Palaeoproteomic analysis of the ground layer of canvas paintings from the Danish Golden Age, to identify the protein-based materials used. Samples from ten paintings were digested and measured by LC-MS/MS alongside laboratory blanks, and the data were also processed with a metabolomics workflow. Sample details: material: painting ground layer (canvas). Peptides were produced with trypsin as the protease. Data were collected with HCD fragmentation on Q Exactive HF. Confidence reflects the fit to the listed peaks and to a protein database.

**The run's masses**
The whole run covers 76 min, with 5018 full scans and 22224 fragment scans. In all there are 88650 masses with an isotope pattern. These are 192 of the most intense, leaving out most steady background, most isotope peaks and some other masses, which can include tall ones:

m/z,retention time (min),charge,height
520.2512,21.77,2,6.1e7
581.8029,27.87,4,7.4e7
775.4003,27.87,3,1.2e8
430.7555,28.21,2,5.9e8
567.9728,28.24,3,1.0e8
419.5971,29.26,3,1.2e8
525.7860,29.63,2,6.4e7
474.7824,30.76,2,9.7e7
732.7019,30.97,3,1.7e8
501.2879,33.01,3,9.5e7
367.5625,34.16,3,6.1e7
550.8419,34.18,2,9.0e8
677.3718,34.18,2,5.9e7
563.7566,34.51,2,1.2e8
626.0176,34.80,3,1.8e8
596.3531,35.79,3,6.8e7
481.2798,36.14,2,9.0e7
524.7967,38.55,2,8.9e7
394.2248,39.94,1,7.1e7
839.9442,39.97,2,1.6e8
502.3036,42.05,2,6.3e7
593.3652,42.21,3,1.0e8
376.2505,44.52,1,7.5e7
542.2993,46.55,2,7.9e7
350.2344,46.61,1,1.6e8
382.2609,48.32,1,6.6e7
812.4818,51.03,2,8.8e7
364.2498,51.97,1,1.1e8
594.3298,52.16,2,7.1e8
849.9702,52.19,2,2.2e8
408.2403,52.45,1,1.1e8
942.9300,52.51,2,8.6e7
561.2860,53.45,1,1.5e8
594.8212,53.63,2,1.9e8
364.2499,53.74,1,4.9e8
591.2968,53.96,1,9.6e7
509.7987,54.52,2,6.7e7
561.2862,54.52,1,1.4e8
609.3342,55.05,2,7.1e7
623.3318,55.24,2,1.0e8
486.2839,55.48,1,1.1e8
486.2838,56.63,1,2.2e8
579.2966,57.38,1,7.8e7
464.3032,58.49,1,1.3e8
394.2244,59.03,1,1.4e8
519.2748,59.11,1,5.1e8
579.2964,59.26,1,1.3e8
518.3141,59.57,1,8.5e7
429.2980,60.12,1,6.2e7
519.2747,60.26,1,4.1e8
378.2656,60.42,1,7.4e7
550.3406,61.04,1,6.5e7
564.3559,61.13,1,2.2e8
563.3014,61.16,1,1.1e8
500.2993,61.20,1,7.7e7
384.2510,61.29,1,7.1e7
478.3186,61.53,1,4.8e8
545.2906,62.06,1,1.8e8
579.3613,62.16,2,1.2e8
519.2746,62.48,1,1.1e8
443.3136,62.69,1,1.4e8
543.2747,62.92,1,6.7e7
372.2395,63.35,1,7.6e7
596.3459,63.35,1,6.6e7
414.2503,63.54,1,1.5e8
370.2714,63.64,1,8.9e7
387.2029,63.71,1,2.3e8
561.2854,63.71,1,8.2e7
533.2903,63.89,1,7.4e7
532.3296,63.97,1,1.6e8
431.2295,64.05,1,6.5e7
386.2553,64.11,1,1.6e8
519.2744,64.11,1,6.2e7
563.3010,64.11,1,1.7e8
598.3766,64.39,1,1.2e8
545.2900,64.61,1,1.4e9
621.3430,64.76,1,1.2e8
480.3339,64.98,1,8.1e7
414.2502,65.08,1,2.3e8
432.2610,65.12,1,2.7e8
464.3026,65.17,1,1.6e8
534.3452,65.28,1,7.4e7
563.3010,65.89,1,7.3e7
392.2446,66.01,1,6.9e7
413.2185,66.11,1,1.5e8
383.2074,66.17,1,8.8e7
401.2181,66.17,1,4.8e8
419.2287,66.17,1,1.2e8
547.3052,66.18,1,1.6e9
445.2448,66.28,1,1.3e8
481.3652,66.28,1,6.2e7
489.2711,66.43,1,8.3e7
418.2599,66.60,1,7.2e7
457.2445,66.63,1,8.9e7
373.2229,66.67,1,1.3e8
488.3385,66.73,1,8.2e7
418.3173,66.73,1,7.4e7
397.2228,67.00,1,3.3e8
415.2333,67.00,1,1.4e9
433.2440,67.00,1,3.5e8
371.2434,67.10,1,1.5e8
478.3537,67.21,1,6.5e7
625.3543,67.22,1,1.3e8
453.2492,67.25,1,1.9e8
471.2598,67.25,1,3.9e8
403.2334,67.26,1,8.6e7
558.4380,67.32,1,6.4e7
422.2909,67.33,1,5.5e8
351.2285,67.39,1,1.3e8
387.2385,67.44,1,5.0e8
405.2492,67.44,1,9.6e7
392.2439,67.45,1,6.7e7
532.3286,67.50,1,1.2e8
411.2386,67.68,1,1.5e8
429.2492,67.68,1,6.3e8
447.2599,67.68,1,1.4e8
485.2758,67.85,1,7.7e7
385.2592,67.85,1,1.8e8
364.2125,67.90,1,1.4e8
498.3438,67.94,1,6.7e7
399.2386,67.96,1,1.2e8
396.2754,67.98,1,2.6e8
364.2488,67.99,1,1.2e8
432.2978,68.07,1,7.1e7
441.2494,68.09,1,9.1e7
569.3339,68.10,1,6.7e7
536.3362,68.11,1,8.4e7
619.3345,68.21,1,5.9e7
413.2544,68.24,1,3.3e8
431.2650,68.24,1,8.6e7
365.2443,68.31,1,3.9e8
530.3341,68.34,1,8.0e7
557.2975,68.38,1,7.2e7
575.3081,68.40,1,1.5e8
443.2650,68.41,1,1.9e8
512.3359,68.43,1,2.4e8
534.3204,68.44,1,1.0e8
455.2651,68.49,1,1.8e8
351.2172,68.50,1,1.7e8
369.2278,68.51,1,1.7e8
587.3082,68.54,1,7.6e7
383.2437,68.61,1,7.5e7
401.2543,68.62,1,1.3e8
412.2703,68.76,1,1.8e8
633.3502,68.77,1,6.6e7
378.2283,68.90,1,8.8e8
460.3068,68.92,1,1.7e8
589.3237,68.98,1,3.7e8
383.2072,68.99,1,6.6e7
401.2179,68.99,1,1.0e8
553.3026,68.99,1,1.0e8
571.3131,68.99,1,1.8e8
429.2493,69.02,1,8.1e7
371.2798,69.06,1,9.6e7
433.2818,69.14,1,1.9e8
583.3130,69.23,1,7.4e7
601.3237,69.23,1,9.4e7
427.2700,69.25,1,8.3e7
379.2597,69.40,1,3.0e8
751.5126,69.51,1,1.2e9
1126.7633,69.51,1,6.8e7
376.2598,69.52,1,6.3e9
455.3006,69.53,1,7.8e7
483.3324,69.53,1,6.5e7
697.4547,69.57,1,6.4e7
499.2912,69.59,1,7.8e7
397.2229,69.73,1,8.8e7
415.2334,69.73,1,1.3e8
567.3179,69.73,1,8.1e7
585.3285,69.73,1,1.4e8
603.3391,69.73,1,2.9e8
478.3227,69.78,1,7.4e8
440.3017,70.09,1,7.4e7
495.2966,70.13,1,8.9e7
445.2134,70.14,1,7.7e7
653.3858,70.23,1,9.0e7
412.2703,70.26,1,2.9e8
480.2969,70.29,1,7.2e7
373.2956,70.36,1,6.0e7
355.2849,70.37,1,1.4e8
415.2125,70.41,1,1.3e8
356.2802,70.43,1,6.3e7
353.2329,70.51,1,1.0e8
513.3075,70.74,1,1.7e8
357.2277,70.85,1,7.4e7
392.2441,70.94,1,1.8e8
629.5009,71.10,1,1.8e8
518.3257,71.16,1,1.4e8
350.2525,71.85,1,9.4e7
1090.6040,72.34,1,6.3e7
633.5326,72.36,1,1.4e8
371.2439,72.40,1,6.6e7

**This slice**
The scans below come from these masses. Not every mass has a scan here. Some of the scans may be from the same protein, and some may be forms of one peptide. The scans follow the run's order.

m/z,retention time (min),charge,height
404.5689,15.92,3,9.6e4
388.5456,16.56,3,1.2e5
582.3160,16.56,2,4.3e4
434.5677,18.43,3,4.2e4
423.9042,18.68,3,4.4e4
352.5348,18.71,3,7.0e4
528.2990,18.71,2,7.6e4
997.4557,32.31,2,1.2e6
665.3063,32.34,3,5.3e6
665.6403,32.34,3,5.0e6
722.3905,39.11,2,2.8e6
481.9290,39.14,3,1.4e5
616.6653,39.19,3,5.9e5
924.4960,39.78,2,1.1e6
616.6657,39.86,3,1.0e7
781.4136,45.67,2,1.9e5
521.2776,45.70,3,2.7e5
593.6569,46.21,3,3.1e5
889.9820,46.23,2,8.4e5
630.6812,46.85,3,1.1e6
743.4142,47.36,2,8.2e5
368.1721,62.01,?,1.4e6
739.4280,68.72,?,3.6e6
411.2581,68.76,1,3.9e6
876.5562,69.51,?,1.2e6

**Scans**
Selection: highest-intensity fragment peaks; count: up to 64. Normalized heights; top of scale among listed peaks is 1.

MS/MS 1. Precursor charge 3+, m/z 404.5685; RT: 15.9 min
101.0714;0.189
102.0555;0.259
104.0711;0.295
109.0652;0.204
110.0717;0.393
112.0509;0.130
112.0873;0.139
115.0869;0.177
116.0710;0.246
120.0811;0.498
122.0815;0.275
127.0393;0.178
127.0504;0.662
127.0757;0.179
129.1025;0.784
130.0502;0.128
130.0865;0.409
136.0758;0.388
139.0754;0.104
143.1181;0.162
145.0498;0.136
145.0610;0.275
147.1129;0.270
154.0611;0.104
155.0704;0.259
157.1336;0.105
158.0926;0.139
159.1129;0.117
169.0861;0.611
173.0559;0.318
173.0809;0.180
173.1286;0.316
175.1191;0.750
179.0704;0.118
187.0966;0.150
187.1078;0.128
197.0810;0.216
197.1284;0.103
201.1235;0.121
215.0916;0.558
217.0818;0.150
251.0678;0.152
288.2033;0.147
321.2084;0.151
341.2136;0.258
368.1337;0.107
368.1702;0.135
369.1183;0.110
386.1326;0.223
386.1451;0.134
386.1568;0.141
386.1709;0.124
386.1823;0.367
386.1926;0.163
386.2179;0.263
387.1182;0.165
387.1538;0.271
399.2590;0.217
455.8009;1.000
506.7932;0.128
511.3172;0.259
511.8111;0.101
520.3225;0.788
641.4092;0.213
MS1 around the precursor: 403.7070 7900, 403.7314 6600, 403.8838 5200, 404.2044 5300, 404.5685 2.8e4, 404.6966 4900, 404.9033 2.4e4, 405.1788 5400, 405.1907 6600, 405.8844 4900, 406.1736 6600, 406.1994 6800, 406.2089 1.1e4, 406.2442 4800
Possible sequences:
1. GDELRPQLKR, confident
Marked peaks: 101.0714 (imm. Q), 102.0555 (imm. E), 112.0873 (imm. R-NH3), 145.0610 (a2), 158.0926 (y1-NH3), 173.0559 (b2), 175.1191 (y1), 321.2084 (y5 2+), 399.2590 (y6 2+), 455.8009 (y7 2+), 511.3172 (y8-H2O 2+), 511.8111 (y8-NH3 2+), 520.3225 (y8 2+), 641.4092 (y5)

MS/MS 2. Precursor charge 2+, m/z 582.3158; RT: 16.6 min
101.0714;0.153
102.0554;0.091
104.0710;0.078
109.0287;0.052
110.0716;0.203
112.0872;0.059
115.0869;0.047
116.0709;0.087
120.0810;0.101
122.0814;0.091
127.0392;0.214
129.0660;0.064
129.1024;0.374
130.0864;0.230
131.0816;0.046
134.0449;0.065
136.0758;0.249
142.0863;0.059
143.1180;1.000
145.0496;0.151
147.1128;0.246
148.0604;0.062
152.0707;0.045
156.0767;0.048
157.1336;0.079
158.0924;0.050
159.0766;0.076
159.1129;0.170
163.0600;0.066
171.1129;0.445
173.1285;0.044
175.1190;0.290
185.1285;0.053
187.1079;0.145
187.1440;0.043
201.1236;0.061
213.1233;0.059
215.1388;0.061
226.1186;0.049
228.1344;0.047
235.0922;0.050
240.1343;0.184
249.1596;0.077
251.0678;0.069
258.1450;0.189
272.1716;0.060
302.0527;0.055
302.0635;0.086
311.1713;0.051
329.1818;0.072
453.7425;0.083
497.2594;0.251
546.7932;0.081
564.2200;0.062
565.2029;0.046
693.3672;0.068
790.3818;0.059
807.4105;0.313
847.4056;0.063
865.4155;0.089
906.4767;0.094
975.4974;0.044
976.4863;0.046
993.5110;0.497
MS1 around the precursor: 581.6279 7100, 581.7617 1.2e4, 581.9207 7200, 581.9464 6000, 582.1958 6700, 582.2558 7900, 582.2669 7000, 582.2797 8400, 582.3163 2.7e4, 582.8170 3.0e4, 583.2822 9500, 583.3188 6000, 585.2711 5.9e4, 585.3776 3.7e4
Possible sequences:
1. AVSVNNRFEK, confident
Marked peaks: 102.0554 (imm. E), 112.0872 (imm. R-NH3), 120.0810 (imm. F), 129.1024 (y1-H2O), 130.0864 (y1-NH3), 143.1180 (a2), 147.1128 (y1), 159.1129 (int VS-CO), 171.1129 (b2), 187.1079 (int VS), 240.1343 (b3-H2O), 258.1450 (b3), 453.7425 (y7 2+), 497.2594 (y8 2+), 546.7932 (y9 2+), 693.3672 (y5), 790.3818 (y6-NH3), 807.4105 (y6), 906.4767 (y7), 975.4974 (y8-H2O), 976.4863 (y8-NH3), 993.5110 (y8)

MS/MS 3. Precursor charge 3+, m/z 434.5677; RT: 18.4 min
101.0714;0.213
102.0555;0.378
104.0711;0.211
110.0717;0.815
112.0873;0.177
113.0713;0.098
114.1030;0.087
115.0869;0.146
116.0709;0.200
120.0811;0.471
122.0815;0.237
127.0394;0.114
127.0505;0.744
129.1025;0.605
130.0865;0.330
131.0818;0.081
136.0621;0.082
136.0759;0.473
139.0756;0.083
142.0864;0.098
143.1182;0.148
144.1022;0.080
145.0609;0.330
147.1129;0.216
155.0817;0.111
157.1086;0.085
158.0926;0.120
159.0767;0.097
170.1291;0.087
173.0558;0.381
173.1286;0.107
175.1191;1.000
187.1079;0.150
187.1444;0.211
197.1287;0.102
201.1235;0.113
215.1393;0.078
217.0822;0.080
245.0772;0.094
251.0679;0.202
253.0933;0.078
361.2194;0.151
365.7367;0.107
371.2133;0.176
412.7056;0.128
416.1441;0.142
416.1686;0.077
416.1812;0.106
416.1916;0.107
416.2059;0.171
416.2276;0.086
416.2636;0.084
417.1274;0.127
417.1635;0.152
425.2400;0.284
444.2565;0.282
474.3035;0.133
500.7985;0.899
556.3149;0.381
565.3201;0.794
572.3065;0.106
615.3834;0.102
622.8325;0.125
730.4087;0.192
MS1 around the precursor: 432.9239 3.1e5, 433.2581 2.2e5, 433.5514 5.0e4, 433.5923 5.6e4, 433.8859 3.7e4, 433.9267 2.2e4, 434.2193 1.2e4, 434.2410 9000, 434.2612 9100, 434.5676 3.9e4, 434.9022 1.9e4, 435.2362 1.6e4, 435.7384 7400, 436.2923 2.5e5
Possible sequences:
1. GDELREQLK[Carboxymethyl]R, leaning
Marked peaks: 101.0714 (imm. Q), 102.0555 (imm. E), 112.0873 (imm. R-NH3), 145.0609 (a2), 157.1086 (y1-H2O), 158.0926 (y1-NH3), 173.0558 (b2), 175.1191 (y1), 361.2194 (y2), 444.2565 (y6 2+), 474.3035 (y3), 500.7985 (y7 2+), 556.3149 (y8-H2O 2+), 565.3201 (y8 2+), 622.8325 (y9 2+)

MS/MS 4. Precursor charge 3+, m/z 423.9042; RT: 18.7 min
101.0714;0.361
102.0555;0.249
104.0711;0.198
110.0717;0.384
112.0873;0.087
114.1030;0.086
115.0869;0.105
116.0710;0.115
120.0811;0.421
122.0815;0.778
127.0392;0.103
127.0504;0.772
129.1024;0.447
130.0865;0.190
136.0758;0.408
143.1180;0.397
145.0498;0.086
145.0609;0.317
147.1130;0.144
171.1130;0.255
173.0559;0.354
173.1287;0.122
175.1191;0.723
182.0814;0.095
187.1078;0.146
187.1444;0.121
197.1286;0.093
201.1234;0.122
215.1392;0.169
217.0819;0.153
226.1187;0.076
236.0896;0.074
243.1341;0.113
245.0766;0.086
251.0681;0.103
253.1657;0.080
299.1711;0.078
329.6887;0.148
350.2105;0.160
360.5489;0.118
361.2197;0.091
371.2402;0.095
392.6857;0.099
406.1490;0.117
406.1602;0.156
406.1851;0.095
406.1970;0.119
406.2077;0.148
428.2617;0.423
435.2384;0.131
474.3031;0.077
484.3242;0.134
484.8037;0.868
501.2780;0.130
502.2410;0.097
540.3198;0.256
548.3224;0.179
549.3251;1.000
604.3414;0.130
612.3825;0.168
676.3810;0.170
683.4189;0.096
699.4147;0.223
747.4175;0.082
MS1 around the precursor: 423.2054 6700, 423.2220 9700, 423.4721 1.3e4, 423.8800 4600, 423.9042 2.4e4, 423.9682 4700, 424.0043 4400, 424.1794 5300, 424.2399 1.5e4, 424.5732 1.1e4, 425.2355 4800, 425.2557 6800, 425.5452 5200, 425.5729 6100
Against scan 1, this peptide measures about 58.01 Da heavier. The peaks in common include that scan's b2 and y1. Moved by the same mass, divided by the ion's charge: that scan's y5 to 699.4147, y5 2+ to 350.2105, y6 2+ to 428.2617, y7 2+ to 484.8037, y8 2+ to 549.3251.
Possible sequences:
1. GDELRPQLK[Carboxymethyl]R, leaning
Marked peaks: 101.0714 (imm. Q), 102.0555 (imm. E), 112.0873 (imm. R-NH3), 145.0609 (a2), 173.0559 (b2), 175.1191 (y1), 350.2105 (y5 2+), 361.2197 (y2), 428.2617 (y6 2+), 474.3031 (y3), 484.8037 (y7 2+), 540.3198 (y8-H2O 2+), 549.3251 (y8 2+), 699.4147 (y5)

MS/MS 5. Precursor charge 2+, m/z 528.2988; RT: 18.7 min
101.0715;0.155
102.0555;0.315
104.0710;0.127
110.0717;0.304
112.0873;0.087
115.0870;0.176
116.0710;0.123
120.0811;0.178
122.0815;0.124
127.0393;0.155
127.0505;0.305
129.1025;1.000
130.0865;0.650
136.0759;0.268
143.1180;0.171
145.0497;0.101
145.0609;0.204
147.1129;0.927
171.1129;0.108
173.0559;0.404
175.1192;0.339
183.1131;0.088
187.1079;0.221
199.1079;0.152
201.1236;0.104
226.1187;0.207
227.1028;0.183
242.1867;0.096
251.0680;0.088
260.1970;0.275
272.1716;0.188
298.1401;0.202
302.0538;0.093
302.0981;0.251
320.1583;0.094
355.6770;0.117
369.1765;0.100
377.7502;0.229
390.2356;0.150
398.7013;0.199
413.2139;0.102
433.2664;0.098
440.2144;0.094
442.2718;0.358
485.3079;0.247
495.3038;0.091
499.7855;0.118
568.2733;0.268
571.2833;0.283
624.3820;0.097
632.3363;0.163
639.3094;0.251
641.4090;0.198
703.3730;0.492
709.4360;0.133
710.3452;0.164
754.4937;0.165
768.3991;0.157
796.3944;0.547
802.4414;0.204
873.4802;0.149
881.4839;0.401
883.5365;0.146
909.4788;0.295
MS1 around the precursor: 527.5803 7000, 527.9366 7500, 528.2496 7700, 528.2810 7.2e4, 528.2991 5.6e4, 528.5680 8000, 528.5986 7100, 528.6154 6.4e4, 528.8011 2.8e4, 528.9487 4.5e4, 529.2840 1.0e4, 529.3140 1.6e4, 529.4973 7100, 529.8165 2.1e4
Relative to scan 1, the neutral mass is about 156.10 Da lighter. Recurring here: that scan's b2. Moved by the same mass, divided by the ion's charge: scan 1's y5 to 485.3079 (y4 here), y7 2+ to 377.7502 (y6 2+ here), y8 2+ to 442.2718 (y7 2+ here).
Possible sequences:
1. GDELRPQLK, confident
Marked peaks: 101.0715 (imm. Q), 102.0555 (imm. E), 112.0873 (imm. R-NH3), 129.1025 (y1-H2O), 130.0865 (y1-NH3), 145.0609 (a2), 147.1129 (y1), 173.0559 (b2), 242.1867 (y2-H2O), 260.1970 (y2), 302.0981 (b3), 377.7502 (y6 2+), 398.7013 (b7 2+), 433.2664 (y7-H2O 2+), 442.2718 (y7 2+), 485.3079 (y4), 495.3038 (int LRPQ), 499.7855 (y8 2+), 571.2833 (b5), 624.3820 (y5-NH3), 641.4090 (y5), 754.4937 (y6), 768.3991 (a7), 796.3944 (b7), 881.4839 (a8), 883.5365 (y7), 909.4788 (b8)

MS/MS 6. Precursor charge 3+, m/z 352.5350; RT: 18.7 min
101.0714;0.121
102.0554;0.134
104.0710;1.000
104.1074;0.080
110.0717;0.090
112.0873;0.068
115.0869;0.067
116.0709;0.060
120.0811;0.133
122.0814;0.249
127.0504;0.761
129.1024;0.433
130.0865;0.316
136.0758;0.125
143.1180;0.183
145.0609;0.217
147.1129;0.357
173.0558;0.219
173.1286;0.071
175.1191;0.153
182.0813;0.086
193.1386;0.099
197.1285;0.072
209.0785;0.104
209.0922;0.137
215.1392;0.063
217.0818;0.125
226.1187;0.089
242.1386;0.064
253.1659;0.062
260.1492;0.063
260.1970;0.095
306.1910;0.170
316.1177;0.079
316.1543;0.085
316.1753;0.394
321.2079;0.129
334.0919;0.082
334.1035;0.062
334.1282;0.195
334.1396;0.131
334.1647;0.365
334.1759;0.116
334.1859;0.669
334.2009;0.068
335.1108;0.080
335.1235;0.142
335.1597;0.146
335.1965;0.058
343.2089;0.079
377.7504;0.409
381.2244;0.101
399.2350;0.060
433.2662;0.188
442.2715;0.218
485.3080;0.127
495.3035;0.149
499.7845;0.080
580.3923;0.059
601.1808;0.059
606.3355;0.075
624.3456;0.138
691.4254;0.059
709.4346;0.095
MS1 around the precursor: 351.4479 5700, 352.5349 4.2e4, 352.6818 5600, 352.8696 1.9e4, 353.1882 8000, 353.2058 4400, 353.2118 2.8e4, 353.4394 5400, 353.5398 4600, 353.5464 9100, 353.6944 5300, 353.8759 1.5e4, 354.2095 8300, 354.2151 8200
The same neutral mass as scan 5, at another charge and at about the same time. Shared peaks include that scan's b2, y1, y2, y4, y6 2+, y7 2+ and y8 2+.
Possible sequences:
1. GDELRPQLK, confident
Marked peaks: 101.0714 (imm. Q), 102.0554 (imm. E), 112.0873 (imm. R-NH3), 129.1024 (y1-H2O), 130.0865 (y1-NH3), 145.0609 (a2), 147.1129 (y1), 173.0558 (b2), 260.1970 (y2), 321.2079 (y5 2+), 377.7504 (y6 2+), 381.2244 (int ELR-H2O), 399.2350 (int ELR), 433.2662 (y7-H2O 2+), 442.2715 (y7 2+), 485.3080 (y4), 495.3035 (int LRPQ), 499.7845 (y8 2+)

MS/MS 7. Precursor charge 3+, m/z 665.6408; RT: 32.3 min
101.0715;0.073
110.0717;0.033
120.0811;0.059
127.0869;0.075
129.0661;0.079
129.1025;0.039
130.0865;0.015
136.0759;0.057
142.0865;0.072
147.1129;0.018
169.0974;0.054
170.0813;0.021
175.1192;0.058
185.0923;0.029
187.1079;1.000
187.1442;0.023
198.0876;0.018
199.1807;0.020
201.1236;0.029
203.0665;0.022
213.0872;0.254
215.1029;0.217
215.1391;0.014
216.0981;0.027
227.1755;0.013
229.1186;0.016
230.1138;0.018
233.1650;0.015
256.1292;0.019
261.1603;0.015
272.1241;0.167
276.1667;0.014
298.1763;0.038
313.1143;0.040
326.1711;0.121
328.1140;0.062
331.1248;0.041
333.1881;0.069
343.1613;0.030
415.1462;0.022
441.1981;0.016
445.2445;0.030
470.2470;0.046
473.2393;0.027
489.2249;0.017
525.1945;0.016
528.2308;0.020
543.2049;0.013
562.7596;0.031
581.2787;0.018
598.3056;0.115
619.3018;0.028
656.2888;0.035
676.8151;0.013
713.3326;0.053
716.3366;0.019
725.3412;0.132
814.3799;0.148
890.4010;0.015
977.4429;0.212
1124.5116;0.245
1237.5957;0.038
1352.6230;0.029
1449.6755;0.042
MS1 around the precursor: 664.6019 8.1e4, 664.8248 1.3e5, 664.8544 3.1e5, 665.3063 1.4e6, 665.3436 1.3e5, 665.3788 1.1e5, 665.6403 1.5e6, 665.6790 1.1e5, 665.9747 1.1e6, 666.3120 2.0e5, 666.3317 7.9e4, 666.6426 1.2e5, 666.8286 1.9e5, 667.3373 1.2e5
Possible sequences:
1. DVGASDPDIFYTDQHGTR selected as M+1, confident
Marked peaks: 101.0715 (imm. Q), 110.0717 (imm. H), 120.0811 (imm. F), 129.0661 (int GA), 136.0759 (imm. Y), 175.1192 (y1), 185.0923 (int DP-CO), 187.1079 (a2), 198.0876 (int GAS-H2O), 201.1236 (int DI-CO), 203.0665 (int SD), 213.0872 (int DP), 215.1029 (b2), 216.0981 (int GAS), 229.1186 (int DI), 233.1650 (int IF-CO), 261.1603 (int IF), 272.1241 (b3), 276.1667 (y2), 326.1711 (int PDI), 328.1140 (int DPD), 331.1248 (int GASD), 333.1881 (y3), 343.1613 (b4), 415.1462 (int SDPD), 441.1981 (int DPDI), 470.2470 (y4), 473.2393 (int PDIF), 489.2249 (y8 2+), 562.7596 (y9 2+), 581.2787 (y5-NH3), 598.3056 (y5), 619.3018 (y10 2+), 676.8151 (y11 2+), 713.3326 (y6), 716.3366 (y12-H2O 2+), 725.3412 (y12 2+), 814.3799 (y7), 890.4010 (y16 2+), 977.4429 (y8), 1124.5116 (y9), 1237.5957 (y10), 1352.6230 (y11), 1449.6755 (y12)

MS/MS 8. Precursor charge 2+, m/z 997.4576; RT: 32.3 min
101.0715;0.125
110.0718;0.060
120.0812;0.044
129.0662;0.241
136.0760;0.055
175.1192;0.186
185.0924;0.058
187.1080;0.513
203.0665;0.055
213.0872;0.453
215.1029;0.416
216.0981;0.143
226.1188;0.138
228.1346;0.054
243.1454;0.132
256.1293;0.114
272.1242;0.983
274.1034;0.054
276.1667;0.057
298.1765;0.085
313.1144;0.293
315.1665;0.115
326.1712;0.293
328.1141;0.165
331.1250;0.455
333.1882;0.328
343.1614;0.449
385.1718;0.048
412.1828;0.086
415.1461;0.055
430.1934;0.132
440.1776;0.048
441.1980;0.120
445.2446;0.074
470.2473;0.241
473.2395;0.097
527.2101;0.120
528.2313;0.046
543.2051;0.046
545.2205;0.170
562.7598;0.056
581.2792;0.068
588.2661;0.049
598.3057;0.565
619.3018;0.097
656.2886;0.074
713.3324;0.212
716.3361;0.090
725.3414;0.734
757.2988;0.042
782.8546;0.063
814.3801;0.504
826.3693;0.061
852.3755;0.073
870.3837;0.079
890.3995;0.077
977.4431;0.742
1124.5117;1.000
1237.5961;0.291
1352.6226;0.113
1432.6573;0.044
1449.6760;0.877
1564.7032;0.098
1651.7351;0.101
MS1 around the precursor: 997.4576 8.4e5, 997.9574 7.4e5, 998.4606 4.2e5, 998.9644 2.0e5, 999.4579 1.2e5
Possible sequences:
1. DVGASDPDIFYTDQHGTR, confident
Marked peaks: 101.0715 (imm. Q), 110.0718 (imm. H), 120.0812 (imm. F), 129.0662 (int GA), 136.0760 (imm. Y), 175.1192 (y1), 185.0924 (int DP-CO), 187.1080 (a2), 203.0665 (int SD), 213.0872 (int DP), 215.1029 (b2), 216.0981 (int GAS), 228.1346 (int VGA), 272.1242 (b3), 274.1034 (int ASD), 276.1667 (y2), 315.1665 (a4), 326.1712 (int PDI), 328.1141 (int DPD), 331.1250 (int GASD), 333.1882 (y3), 343.1614 (b4), 412.1828 (b5-H2O), 415.1461 (int SDPD), 430.1934 (b5), 441.1980 (int DPDI), 470.2473 (y4), 473.2395 (int PDIF), 527.2101 (b6-H2O), 545.2205 (b6), 562.7598 (y9 2+), 581.2792 (y5-NH3), 598.3057 (y5), 619.3018 (y10 2+), 713.3324 (y6), 716.3361 (y12-H2O 2+), 725.3414 (y12 2+), 757.2988 (b8), 782.8546 (y13 2+), 814.3801 (y7), 826.3693 (y14 2+), 852.3755 (b9-H2O), 870.3837 (b9), 890.3995 (y16 2+), 977.4431 (y8), 1124.5117 (y9), 1237.5961 (y10), 1352.6226 (y11), 1432.6573 (y12-NH3), 1449.6760 (y12), 1564.7032 (y13), 1651.7351 (y14)

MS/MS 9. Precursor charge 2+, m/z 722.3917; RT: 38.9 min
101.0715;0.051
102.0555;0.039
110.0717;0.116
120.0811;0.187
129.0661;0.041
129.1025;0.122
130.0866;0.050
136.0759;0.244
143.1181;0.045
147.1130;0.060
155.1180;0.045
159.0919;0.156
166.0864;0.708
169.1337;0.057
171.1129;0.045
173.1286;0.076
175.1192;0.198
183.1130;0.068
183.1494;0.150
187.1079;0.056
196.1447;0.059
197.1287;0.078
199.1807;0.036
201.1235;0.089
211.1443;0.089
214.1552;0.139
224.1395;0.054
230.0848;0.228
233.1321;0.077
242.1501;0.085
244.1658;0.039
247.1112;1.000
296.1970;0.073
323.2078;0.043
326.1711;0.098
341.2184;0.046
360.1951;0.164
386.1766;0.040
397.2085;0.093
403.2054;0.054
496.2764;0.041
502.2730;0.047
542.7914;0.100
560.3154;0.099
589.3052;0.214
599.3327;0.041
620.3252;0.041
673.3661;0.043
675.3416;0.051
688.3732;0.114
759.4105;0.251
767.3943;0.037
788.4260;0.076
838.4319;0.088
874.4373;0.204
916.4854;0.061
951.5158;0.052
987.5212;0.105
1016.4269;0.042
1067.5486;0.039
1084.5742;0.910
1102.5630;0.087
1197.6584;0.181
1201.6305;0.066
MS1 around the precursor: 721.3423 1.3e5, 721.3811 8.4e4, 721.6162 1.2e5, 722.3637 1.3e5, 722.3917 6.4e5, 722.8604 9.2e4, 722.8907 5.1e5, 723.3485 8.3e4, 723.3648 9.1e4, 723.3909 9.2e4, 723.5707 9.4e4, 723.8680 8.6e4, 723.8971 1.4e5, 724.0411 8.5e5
Possible sequences:
1. VM[Oxidation]LPLDAVSVNNR, confident
Marked peaks: 143.1181 (int AV-CO), 171.1129 (int AV), 175.1192 (y1), 183.1130 (b2-CH4SO), 183.1494 (int LP-CO), 187.1079 (int VS), 211.1443 (int LP), 247.1112 (b2), 296.1970 (b3-CH4SO), 326.1711 (int PLD), 360.1951 (b3), 386.1766 (y3-NH3), 397.2085 (int PLDA), 403.2054 (y3), 496.2764 (int PLDAV), 502.2730 (y4), 542.7914 (y10 2+), 589.3052 (y5), 599.3327 (y11 2+), 688.3732 (y6), 759.4105 (y7), 874.4373 (y8), 987.5212 (y9), 1067.5486 (y10-NH3), 1084.5742 (y10), 1197.6584 (y11)

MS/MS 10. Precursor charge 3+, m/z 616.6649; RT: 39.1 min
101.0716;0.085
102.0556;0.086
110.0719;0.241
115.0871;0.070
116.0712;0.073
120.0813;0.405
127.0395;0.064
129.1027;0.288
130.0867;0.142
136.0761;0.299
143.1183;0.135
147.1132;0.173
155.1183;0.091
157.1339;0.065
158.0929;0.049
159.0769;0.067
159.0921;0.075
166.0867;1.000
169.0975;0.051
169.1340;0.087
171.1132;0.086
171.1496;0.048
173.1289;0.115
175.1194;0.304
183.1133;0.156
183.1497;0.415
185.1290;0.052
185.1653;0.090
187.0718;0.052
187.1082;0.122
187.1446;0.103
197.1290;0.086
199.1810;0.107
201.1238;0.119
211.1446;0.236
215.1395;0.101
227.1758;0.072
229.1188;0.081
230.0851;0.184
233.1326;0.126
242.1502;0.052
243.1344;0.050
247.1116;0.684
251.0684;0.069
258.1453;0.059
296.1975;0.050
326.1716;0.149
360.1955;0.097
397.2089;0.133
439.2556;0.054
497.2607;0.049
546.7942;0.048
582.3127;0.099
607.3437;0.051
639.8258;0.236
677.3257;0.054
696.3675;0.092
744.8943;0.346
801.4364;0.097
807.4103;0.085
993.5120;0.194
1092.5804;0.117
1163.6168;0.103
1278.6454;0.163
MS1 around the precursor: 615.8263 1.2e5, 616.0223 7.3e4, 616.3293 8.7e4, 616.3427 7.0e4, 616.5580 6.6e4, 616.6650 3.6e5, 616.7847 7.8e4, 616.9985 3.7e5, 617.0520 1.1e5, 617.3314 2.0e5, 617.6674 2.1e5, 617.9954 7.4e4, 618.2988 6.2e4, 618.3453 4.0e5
Against scan 9, the neutral mass is about 404.20 Da heavier. Recurring here: that scan's b2 and b3. Moved by the same mass: that scan's y3 to 807.4103 (y6 here), y5 to 993.5120 (y8 here), y6 to 1092.5804 (y9 here), y7 to 1163.6168 (y10 here), y8 to 1278.6454 (y11 here).
Possible sequences:
1. VM[Oxidation]LPLDAVSVNNRFEK, confident
Marked peaks: 102.0556 (imm. E), 120.0813 (imm. F), 129.1027 (y1-H2O), 130.0867 (y1-NH3), 147.1132 (y1), 183.1133 (b2-CH4SO), 247.1116 (b2), 258.1453 (y2-H2O), 296.1975 (b3-CH4SO), 326.1716 (int PLD), 360.1955 (b3), 397.2089 (int PLDA), 439.2556 (int LPLD), 497.2607 (y8 2+), 546.7942 (y9 2+), 582.3127 (y10 2+), 639.8258 (y11 2+), 696.3675 (y12 2+), 744.8943 (y13 2+), 801.4364 (y14 2+), 807.4103 (y6), 993.5120 (y8), 1092.5804 (y9), 1163.6168 (y10), 1278.6454 (y11)

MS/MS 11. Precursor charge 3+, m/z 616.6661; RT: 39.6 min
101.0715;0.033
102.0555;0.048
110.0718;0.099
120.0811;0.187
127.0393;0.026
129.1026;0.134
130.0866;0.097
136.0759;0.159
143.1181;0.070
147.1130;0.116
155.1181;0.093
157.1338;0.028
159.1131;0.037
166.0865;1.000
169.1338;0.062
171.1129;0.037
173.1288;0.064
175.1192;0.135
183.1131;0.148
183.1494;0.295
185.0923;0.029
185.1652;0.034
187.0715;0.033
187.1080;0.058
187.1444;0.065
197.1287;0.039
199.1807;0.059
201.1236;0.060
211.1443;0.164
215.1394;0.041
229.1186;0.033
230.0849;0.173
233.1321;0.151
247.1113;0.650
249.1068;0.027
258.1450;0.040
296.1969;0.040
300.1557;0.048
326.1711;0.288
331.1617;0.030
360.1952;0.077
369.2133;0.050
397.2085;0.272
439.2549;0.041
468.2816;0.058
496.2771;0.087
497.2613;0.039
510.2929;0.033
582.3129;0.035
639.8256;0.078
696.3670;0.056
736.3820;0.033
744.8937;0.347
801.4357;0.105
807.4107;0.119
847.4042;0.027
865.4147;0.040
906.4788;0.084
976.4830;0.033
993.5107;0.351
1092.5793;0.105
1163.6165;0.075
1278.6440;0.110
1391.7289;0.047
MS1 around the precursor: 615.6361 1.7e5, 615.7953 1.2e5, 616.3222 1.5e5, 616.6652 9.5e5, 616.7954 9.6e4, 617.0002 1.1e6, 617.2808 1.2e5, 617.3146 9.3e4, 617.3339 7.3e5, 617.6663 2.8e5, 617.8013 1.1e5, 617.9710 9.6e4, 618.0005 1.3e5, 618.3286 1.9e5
The same precursor as scan 10. Recurring here: that scan's y9, y10, y10 2+, y11, y11 2+, y12 2+, y13 2+ and y14 2+.
Possible sequences:
1. VM[Oxidation]LPLDAVSVNNRFEK, confident
Marked peaks: 102.0555 (imm. E), 120.0811 (imm. F), 129.1026 (y1-H2O), 130.0866 (y1-NH3), 147.1130 (y1), 183.1131 (b2-CH4SO), 247.1113 (b2), 258.1450 (y2-H2O), 296.1969 (b3-CH4SO), 300.1557 (int LDA), 326.1711 (int PLD), 360.1952 (b3), 397.2085 (int PLDA), 439.2549 (int LPLD), 496.2771 (int PLDAV), 497.2613 (y8 2+), 582.3129 (y10 2+), 639.8256 (y11 2+), 696.3670 (y12 2+), 736.3820 (y13-NH3 2+), 744.8937 (y13 2+), 801.4357 (y14 2+), 807.4107 (y6), 906.4788 (y7), 976.4830 (y8-NH3), 993.5107 (y8), 1092.5793 (y9), 1163.6165 (y10), 1278.6440 (y11), 1391.7289 (y12)

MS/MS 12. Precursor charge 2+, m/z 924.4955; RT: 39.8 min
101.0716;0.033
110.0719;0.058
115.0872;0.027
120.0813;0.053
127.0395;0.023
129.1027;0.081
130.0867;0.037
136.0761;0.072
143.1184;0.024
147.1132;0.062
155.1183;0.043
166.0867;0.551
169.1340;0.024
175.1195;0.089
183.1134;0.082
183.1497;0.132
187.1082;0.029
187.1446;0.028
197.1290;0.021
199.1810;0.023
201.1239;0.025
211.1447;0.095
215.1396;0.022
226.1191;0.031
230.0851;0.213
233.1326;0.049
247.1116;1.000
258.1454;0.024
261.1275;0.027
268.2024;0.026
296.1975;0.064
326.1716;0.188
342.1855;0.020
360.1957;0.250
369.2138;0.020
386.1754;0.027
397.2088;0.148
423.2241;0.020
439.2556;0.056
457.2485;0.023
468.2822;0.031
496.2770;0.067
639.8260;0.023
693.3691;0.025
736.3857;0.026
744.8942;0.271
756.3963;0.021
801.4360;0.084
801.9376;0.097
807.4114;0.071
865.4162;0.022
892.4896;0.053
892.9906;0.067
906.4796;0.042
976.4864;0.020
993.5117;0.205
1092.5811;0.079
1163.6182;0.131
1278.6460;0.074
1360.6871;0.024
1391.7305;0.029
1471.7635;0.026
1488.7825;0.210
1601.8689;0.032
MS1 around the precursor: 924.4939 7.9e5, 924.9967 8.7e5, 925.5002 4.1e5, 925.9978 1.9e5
Same neutral mass as scan 11, in a different charge state and at about the same time. Shared peaks include that scan's y8, y9, y10, y11, y11 2+, y12, y13 2+ and y14 2+.
Possible sequences:
1. VM[Oxidation]LPLDAVSVNNRFEK, confident
Marked peaks: 120.0813 (imm. F), 129.1027 (y1-H2O), 130.0867 (y1-NH3), 147.1132 (y1), 183.1134 (b2-CH4SO), 183.1497 (int LP-CO), 187.1082 (int VS), 211.1447 (int LP), 233.1326 (int M[Oxidation]L-CO), 247.1116 (b2), 258.1454 (y2-H2O), 261.1275 (int M[Oxidation]L), 296.1975 (b3-CH4SO), 326.1716 (int PLD), 342.1855 (b3-H2O), 360.1957 (b3), 397.2088 (int PLDA), 423.2241 (y3), 439.2556 (int LPLD), 457.2485 (b4), 496.2770 (int PLDAV), 639.8260 (y11 2+), 693.3691 (y5), 736.3857 (y13-NH3 2+), 744.8942 (y13 2+), 756.3963 (b7), 801.4360 (y14 2+), 801.9376 (y14 2+ 13C), 807.4114 (y6), 892.4896 (precursor-CH4SO 2+), 892.9906 (precursor-CH4SO 2+ 13C), 906.4796 (y7), 976.4864 (y8-NH3), 993.5117 (y8), 1092.5811 (y9), 1163.6182 (y10), 1278.6460 (y11), 1391.7305 (y12), 1471.7635 (y13-NH3), 1488.7825 (y13), 1601.8689 (y14)

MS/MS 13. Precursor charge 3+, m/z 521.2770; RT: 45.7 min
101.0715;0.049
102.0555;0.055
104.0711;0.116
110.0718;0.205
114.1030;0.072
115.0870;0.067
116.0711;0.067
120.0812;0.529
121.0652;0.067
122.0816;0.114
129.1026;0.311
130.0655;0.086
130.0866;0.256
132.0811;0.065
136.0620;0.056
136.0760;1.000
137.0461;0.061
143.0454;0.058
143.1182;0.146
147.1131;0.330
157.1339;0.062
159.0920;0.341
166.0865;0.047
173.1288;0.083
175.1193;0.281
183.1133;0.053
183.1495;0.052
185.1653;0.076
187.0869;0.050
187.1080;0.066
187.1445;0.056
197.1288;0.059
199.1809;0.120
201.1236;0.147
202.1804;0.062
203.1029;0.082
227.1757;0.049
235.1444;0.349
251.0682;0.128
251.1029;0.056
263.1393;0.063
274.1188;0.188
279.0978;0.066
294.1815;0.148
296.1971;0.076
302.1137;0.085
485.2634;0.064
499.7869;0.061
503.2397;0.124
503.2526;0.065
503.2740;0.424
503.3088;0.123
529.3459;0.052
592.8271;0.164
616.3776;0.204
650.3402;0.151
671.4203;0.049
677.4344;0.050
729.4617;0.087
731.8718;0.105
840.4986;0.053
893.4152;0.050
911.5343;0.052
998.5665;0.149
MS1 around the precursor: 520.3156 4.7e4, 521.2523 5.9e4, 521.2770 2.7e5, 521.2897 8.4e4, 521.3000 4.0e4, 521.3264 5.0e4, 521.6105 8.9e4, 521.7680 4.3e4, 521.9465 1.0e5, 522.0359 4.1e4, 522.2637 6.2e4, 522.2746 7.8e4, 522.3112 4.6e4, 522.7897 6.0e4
Possible sequences:
1. VYDWSAYK[Methyl]QLFK, fairly confident
Marked peaks: 101.0715 (imm. Q), 120.0812 (imm. F), 129.1026 (y1-H2O), 130.0866 (y1-NH3), 136.0760 (imm. Y), 147.1131 (y1), 159.0920 (imm. W), 235.1444 (a2), 251.1029 (int YD-CO), 263.1393 (b2), 274.1188 (int WS), 279.0978 (int YD), 294.1815 (y2), 302.1137 (int DW), 499.7869 (y8 2+), 592.8271 (y9 2+), 650.3402 (y10 2+), 677.4344 (y5), 731.8718 (y11 2+), 840.4986 (y6), 911.5343 (y7), 998.5665 (y8)

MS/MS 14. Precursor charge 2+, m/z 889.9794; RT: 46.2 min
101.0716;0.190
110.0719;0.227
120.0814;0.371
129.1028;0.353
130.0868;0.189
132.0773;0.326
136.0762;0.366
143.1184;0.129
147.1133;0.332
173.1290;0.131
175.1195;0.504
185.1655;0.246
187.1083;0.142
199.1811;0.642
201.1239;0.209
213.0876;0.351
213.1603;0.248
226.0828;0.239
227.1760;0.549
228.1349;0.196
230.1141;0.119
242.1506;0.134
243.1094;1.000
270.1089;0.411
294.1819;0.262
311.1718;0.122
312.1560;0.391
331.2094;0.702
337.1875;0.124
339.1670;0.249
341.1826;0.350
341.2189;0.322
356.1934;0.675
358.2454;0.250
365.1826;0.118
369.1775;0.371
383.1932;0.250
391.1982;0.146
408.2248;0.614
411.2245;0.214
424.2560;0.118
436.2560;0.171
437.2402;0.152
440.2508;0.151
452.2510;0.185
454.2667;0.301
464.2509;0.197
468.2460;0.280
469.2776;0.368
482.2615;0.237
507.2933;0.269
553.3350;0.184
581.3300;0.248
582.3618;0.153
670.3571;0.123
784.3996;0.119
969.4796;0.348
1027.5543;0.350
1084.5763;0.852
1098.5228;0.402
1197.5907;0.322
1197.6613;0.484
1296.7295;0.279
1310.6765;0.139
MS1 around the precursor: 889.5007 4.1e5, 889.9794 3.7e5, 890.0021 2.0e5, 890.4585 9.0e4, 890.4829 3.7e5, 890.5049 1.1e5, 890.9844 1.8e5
Possible sequences:
1. LLNQLVEGQNYVNFK, confident
Marked peaks: 101.0716 (imm. Q), 120.0814 (imm. F), 129.1028 (y1-H2O), 130.0868 (y1-NH3), 136.0762 (imm. Y), 147.1133 (y1), 199.1811 (a2), 227.1760 (b2), 294.1819 (y2), 341.2189 (b3), 356.1934 (int LNQ), 391.1982 (y3-NH3), 408.2248 (y3), 452.2510 (b4-NH3), 469.2776 (b4), 507.2933 (y4), 582.3618 (b5), 670.3571 (y5), 784.3996 (y6), 969.4796 (y8), 1098.5228 (y9), 1197.5907 (y10), 1310.6765 (y11)

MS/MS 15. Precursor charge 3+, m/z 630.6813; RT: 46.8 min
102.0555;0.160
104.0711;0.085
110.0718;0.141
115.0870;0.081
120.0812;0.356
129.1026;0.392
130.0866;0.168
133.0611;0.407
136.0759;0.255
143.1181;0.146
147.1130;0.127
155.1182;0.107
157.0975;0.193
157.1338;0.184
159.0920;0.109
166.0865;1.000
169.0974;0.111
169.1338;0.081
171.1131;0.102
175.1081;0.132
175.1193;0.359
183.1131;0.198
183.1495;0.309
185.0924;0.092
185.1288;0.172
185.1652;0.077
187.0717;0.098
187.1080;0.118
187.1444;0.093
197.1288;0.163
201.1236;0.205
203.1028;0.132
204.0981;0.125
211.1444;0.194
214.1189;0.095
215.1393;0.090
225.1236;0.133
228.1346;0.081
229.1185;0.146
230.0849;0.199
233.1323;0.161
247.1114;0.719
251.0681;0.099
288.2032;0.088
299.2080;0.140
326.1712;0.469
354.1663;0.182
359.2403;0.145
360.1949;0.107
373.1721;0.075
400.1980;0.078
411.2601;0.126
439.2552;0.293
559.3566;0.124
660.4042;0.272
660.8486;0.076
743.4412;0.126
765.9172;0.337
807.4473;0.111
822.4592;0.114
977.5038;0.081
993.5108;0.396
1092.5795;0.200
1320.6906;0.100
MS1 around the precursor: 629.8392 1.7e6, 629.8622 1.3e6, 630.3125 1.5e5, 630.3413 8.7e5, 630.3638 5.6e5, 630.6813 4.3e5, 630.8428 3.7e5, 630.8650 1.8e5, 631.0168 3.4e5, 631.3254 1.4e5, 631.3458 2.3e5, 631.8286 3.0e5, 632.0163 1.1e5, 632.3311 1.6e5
Possible sequences:
1. VM[Oxidation]LPLDIVSVNNRFEK, fairly confident
Marked peaks: 102.0555 (imm. E), 120.0812 (imm. F), 129.1026 (y1-H2O), 130.0866 (y1-NH3), 147.1130 (y1), 183.1131 (b2-CH4SO), 247.1114 (b2), 326.1712 (int PLD), 360.1949 (b3), 439.2552 (int LPLD), 660.8486 (y11 2+), 765.9172 (y13 2+), 822.4592 (y14 2+), 993.5108 (y8), 1092.5795 (y9), 1320.6906 (y11)

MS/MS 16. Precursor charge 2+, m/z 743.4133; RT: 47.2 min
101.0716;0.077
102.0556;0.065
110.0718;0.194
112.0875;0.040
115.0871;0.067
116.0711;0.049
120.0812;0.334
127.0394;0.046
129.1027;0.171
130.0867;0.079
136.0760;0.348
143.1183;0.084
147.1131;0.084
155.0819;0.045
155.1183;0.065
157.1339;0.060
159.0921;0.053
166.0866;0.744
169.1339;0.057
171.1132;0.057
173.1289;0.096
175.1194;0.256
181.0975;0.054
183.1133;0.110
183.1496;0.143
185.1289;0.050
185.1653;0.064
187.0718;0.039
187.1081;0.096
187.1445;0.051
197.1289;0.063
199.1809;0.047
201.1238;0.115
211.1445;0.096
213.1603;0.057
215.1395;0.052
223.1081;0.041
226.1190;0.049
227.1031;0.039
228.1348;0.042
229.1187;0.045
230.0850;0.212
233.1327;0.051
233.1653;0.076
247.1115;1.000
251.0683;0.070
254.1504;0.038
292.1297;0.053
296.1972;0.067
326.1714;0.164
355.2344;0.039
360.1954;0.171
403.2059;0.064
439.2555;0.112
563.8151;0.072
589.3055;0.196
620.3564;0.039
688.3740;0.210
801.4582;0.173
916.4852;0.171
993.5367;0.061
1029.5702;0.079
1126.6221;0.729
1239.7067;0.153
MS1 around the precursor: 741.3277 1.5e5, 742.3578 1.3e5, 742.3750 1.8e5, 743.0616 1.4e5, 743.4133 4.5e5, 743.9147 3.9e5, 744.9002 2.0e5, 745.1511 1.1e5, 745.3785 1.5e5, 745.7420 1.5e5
Against scan 15, the neutral mass is about 404.21 Da lighter. The peaks in common include scan 15's b2 and b3. Moved by the same mass, divided by the ion's charge: that scan's y8 to 589.3055 (y5 here), y9 to 688.3740 (y6 here), y11 to 916.4852 (y8 here), y13 2+ to 563.8151 (y10 2+ here), y14 2+ to 620.3564 (y11 2+ here).
Possible sequences:
1. VM[Oxidation]LPLDIVSVNNR, confident
Marked peaks: 112.0875 (imm. R-NH3), 175.1194 (y1), 183.1133 (b2-CH4SO), 247.1115 (b2), 296.1972 (b3-CH4SO), 326.1714 (int PLD), 360.1954 (b3), 403.2059 (y3), 439.2555 (int LPLD), 563.8151 (y10 2+), 589.3055 (y5), 620.3564 (y11 2+), 688.3740 (y6), 801.4582 (y7), 916.4852 (y8), 1029.5702 (y9), 1126.6221 (y10), 1239.7067 (y11)

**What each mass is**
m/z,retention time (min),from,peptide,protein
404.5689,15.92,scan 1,GDELRPQLKR,Beta-amylase (A0A9R1KF13)
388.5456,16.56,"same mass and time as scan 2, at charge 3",AVSVNNRFEK,Beta-amylase (A0A9R1KF13)
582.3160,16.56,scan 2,AVSVNNRFEK,Beta-amylase (A0A9R1KF13)
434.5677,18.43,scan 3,GDELREQLK[Carboxymethyl]R (uncertain),"a variant or close relative of Beta-amylase (A0A9R1KF13), if the peptide is right"
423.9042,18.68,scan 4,GDELRPQLK[Carboxymethyl]R (uncertain),"Beta-amylase (A0A9R1KF13), if the peptide is right"
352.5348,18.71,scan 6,GDELRPQLK,Beta-amylase (A0A9R1KF13)
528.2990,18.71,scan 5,GDELRPQLK,Beta-amylase (A0A9R1KF13)
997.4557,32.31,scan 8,DVGASDPDIFYTDQHGTR,Beta-amylase (A0A9R1KF13)
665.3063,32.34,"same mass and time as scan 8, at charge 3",DVGASDPDIFYTDQHGTR,Beta-amylase (A0A9R1KF13)
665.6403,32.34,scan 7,DVGASDPDIFYTDQHGTR selected as M+1,Beta-amylase (A0A9R1KF13)
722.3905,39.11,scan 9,VM[Oxidation]LPLDAVSVNNR,Beta-amylase (A0A9R1KF13)
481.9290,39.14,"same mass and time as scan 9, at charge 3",VM[Oxidation]LPLDAVSVNNR,Beta-amylase (A0A9R1KF13)
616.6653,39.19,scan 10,VM[Oxidation]LPLDAVSVNNRFEK,Beta-amylase (A0A9R1KF13)
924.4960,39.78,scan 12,VM[Oxidation]LPLDAVSVNNRFEK,Beta-amylase (A0A9R1KF13)
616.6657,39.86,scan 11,VM[Oxidation]LPLDAVSVNNRFEK,Beta-amylase (A0A9R1KF13)
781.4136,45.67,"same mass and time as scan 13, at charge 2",VYDWSAYK[Methyl]QLFK,Beta-amylase (A0A9R1KF13)
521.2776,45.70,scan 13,VYDWSAYK[Methyl]QLFK,Beta-amylase (A0A9R1KF13)
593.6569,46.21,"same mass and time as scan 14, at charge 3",LLNQLVEGQNYVNFK,a variant or close relative of Beta-amylase (A0A9R1KF13)
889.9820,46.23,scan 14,LLNQLVEGQNYVNFK,a variant or close relative of Beta-amylase (A0A9R1KF13)
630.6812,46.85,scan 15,VM[Oxidation]LPLDIVSVNNRFEK,a variant or close relative of Beta-amylase (A0A9R1KF13)
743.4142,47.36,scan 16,VM[Oxidation]LPLDIVSVNNR,a variant or close relative of Beta-amylase (A0A9R1KF13)
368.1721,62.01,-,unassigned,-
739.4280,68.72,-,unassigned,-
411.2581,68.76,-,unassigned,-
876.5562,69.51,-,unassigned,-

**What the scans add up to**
- Scans 1, 2, 5, 6, 7, 8, 9, 10, 11, 12, 13, 14, 15 and 16: 10 peptides of Beta-amylase (CFC21_059911, A0A9R1KF13, Triticum aestivum) or of its close relatives. Scans 3 and 4 may belong here too.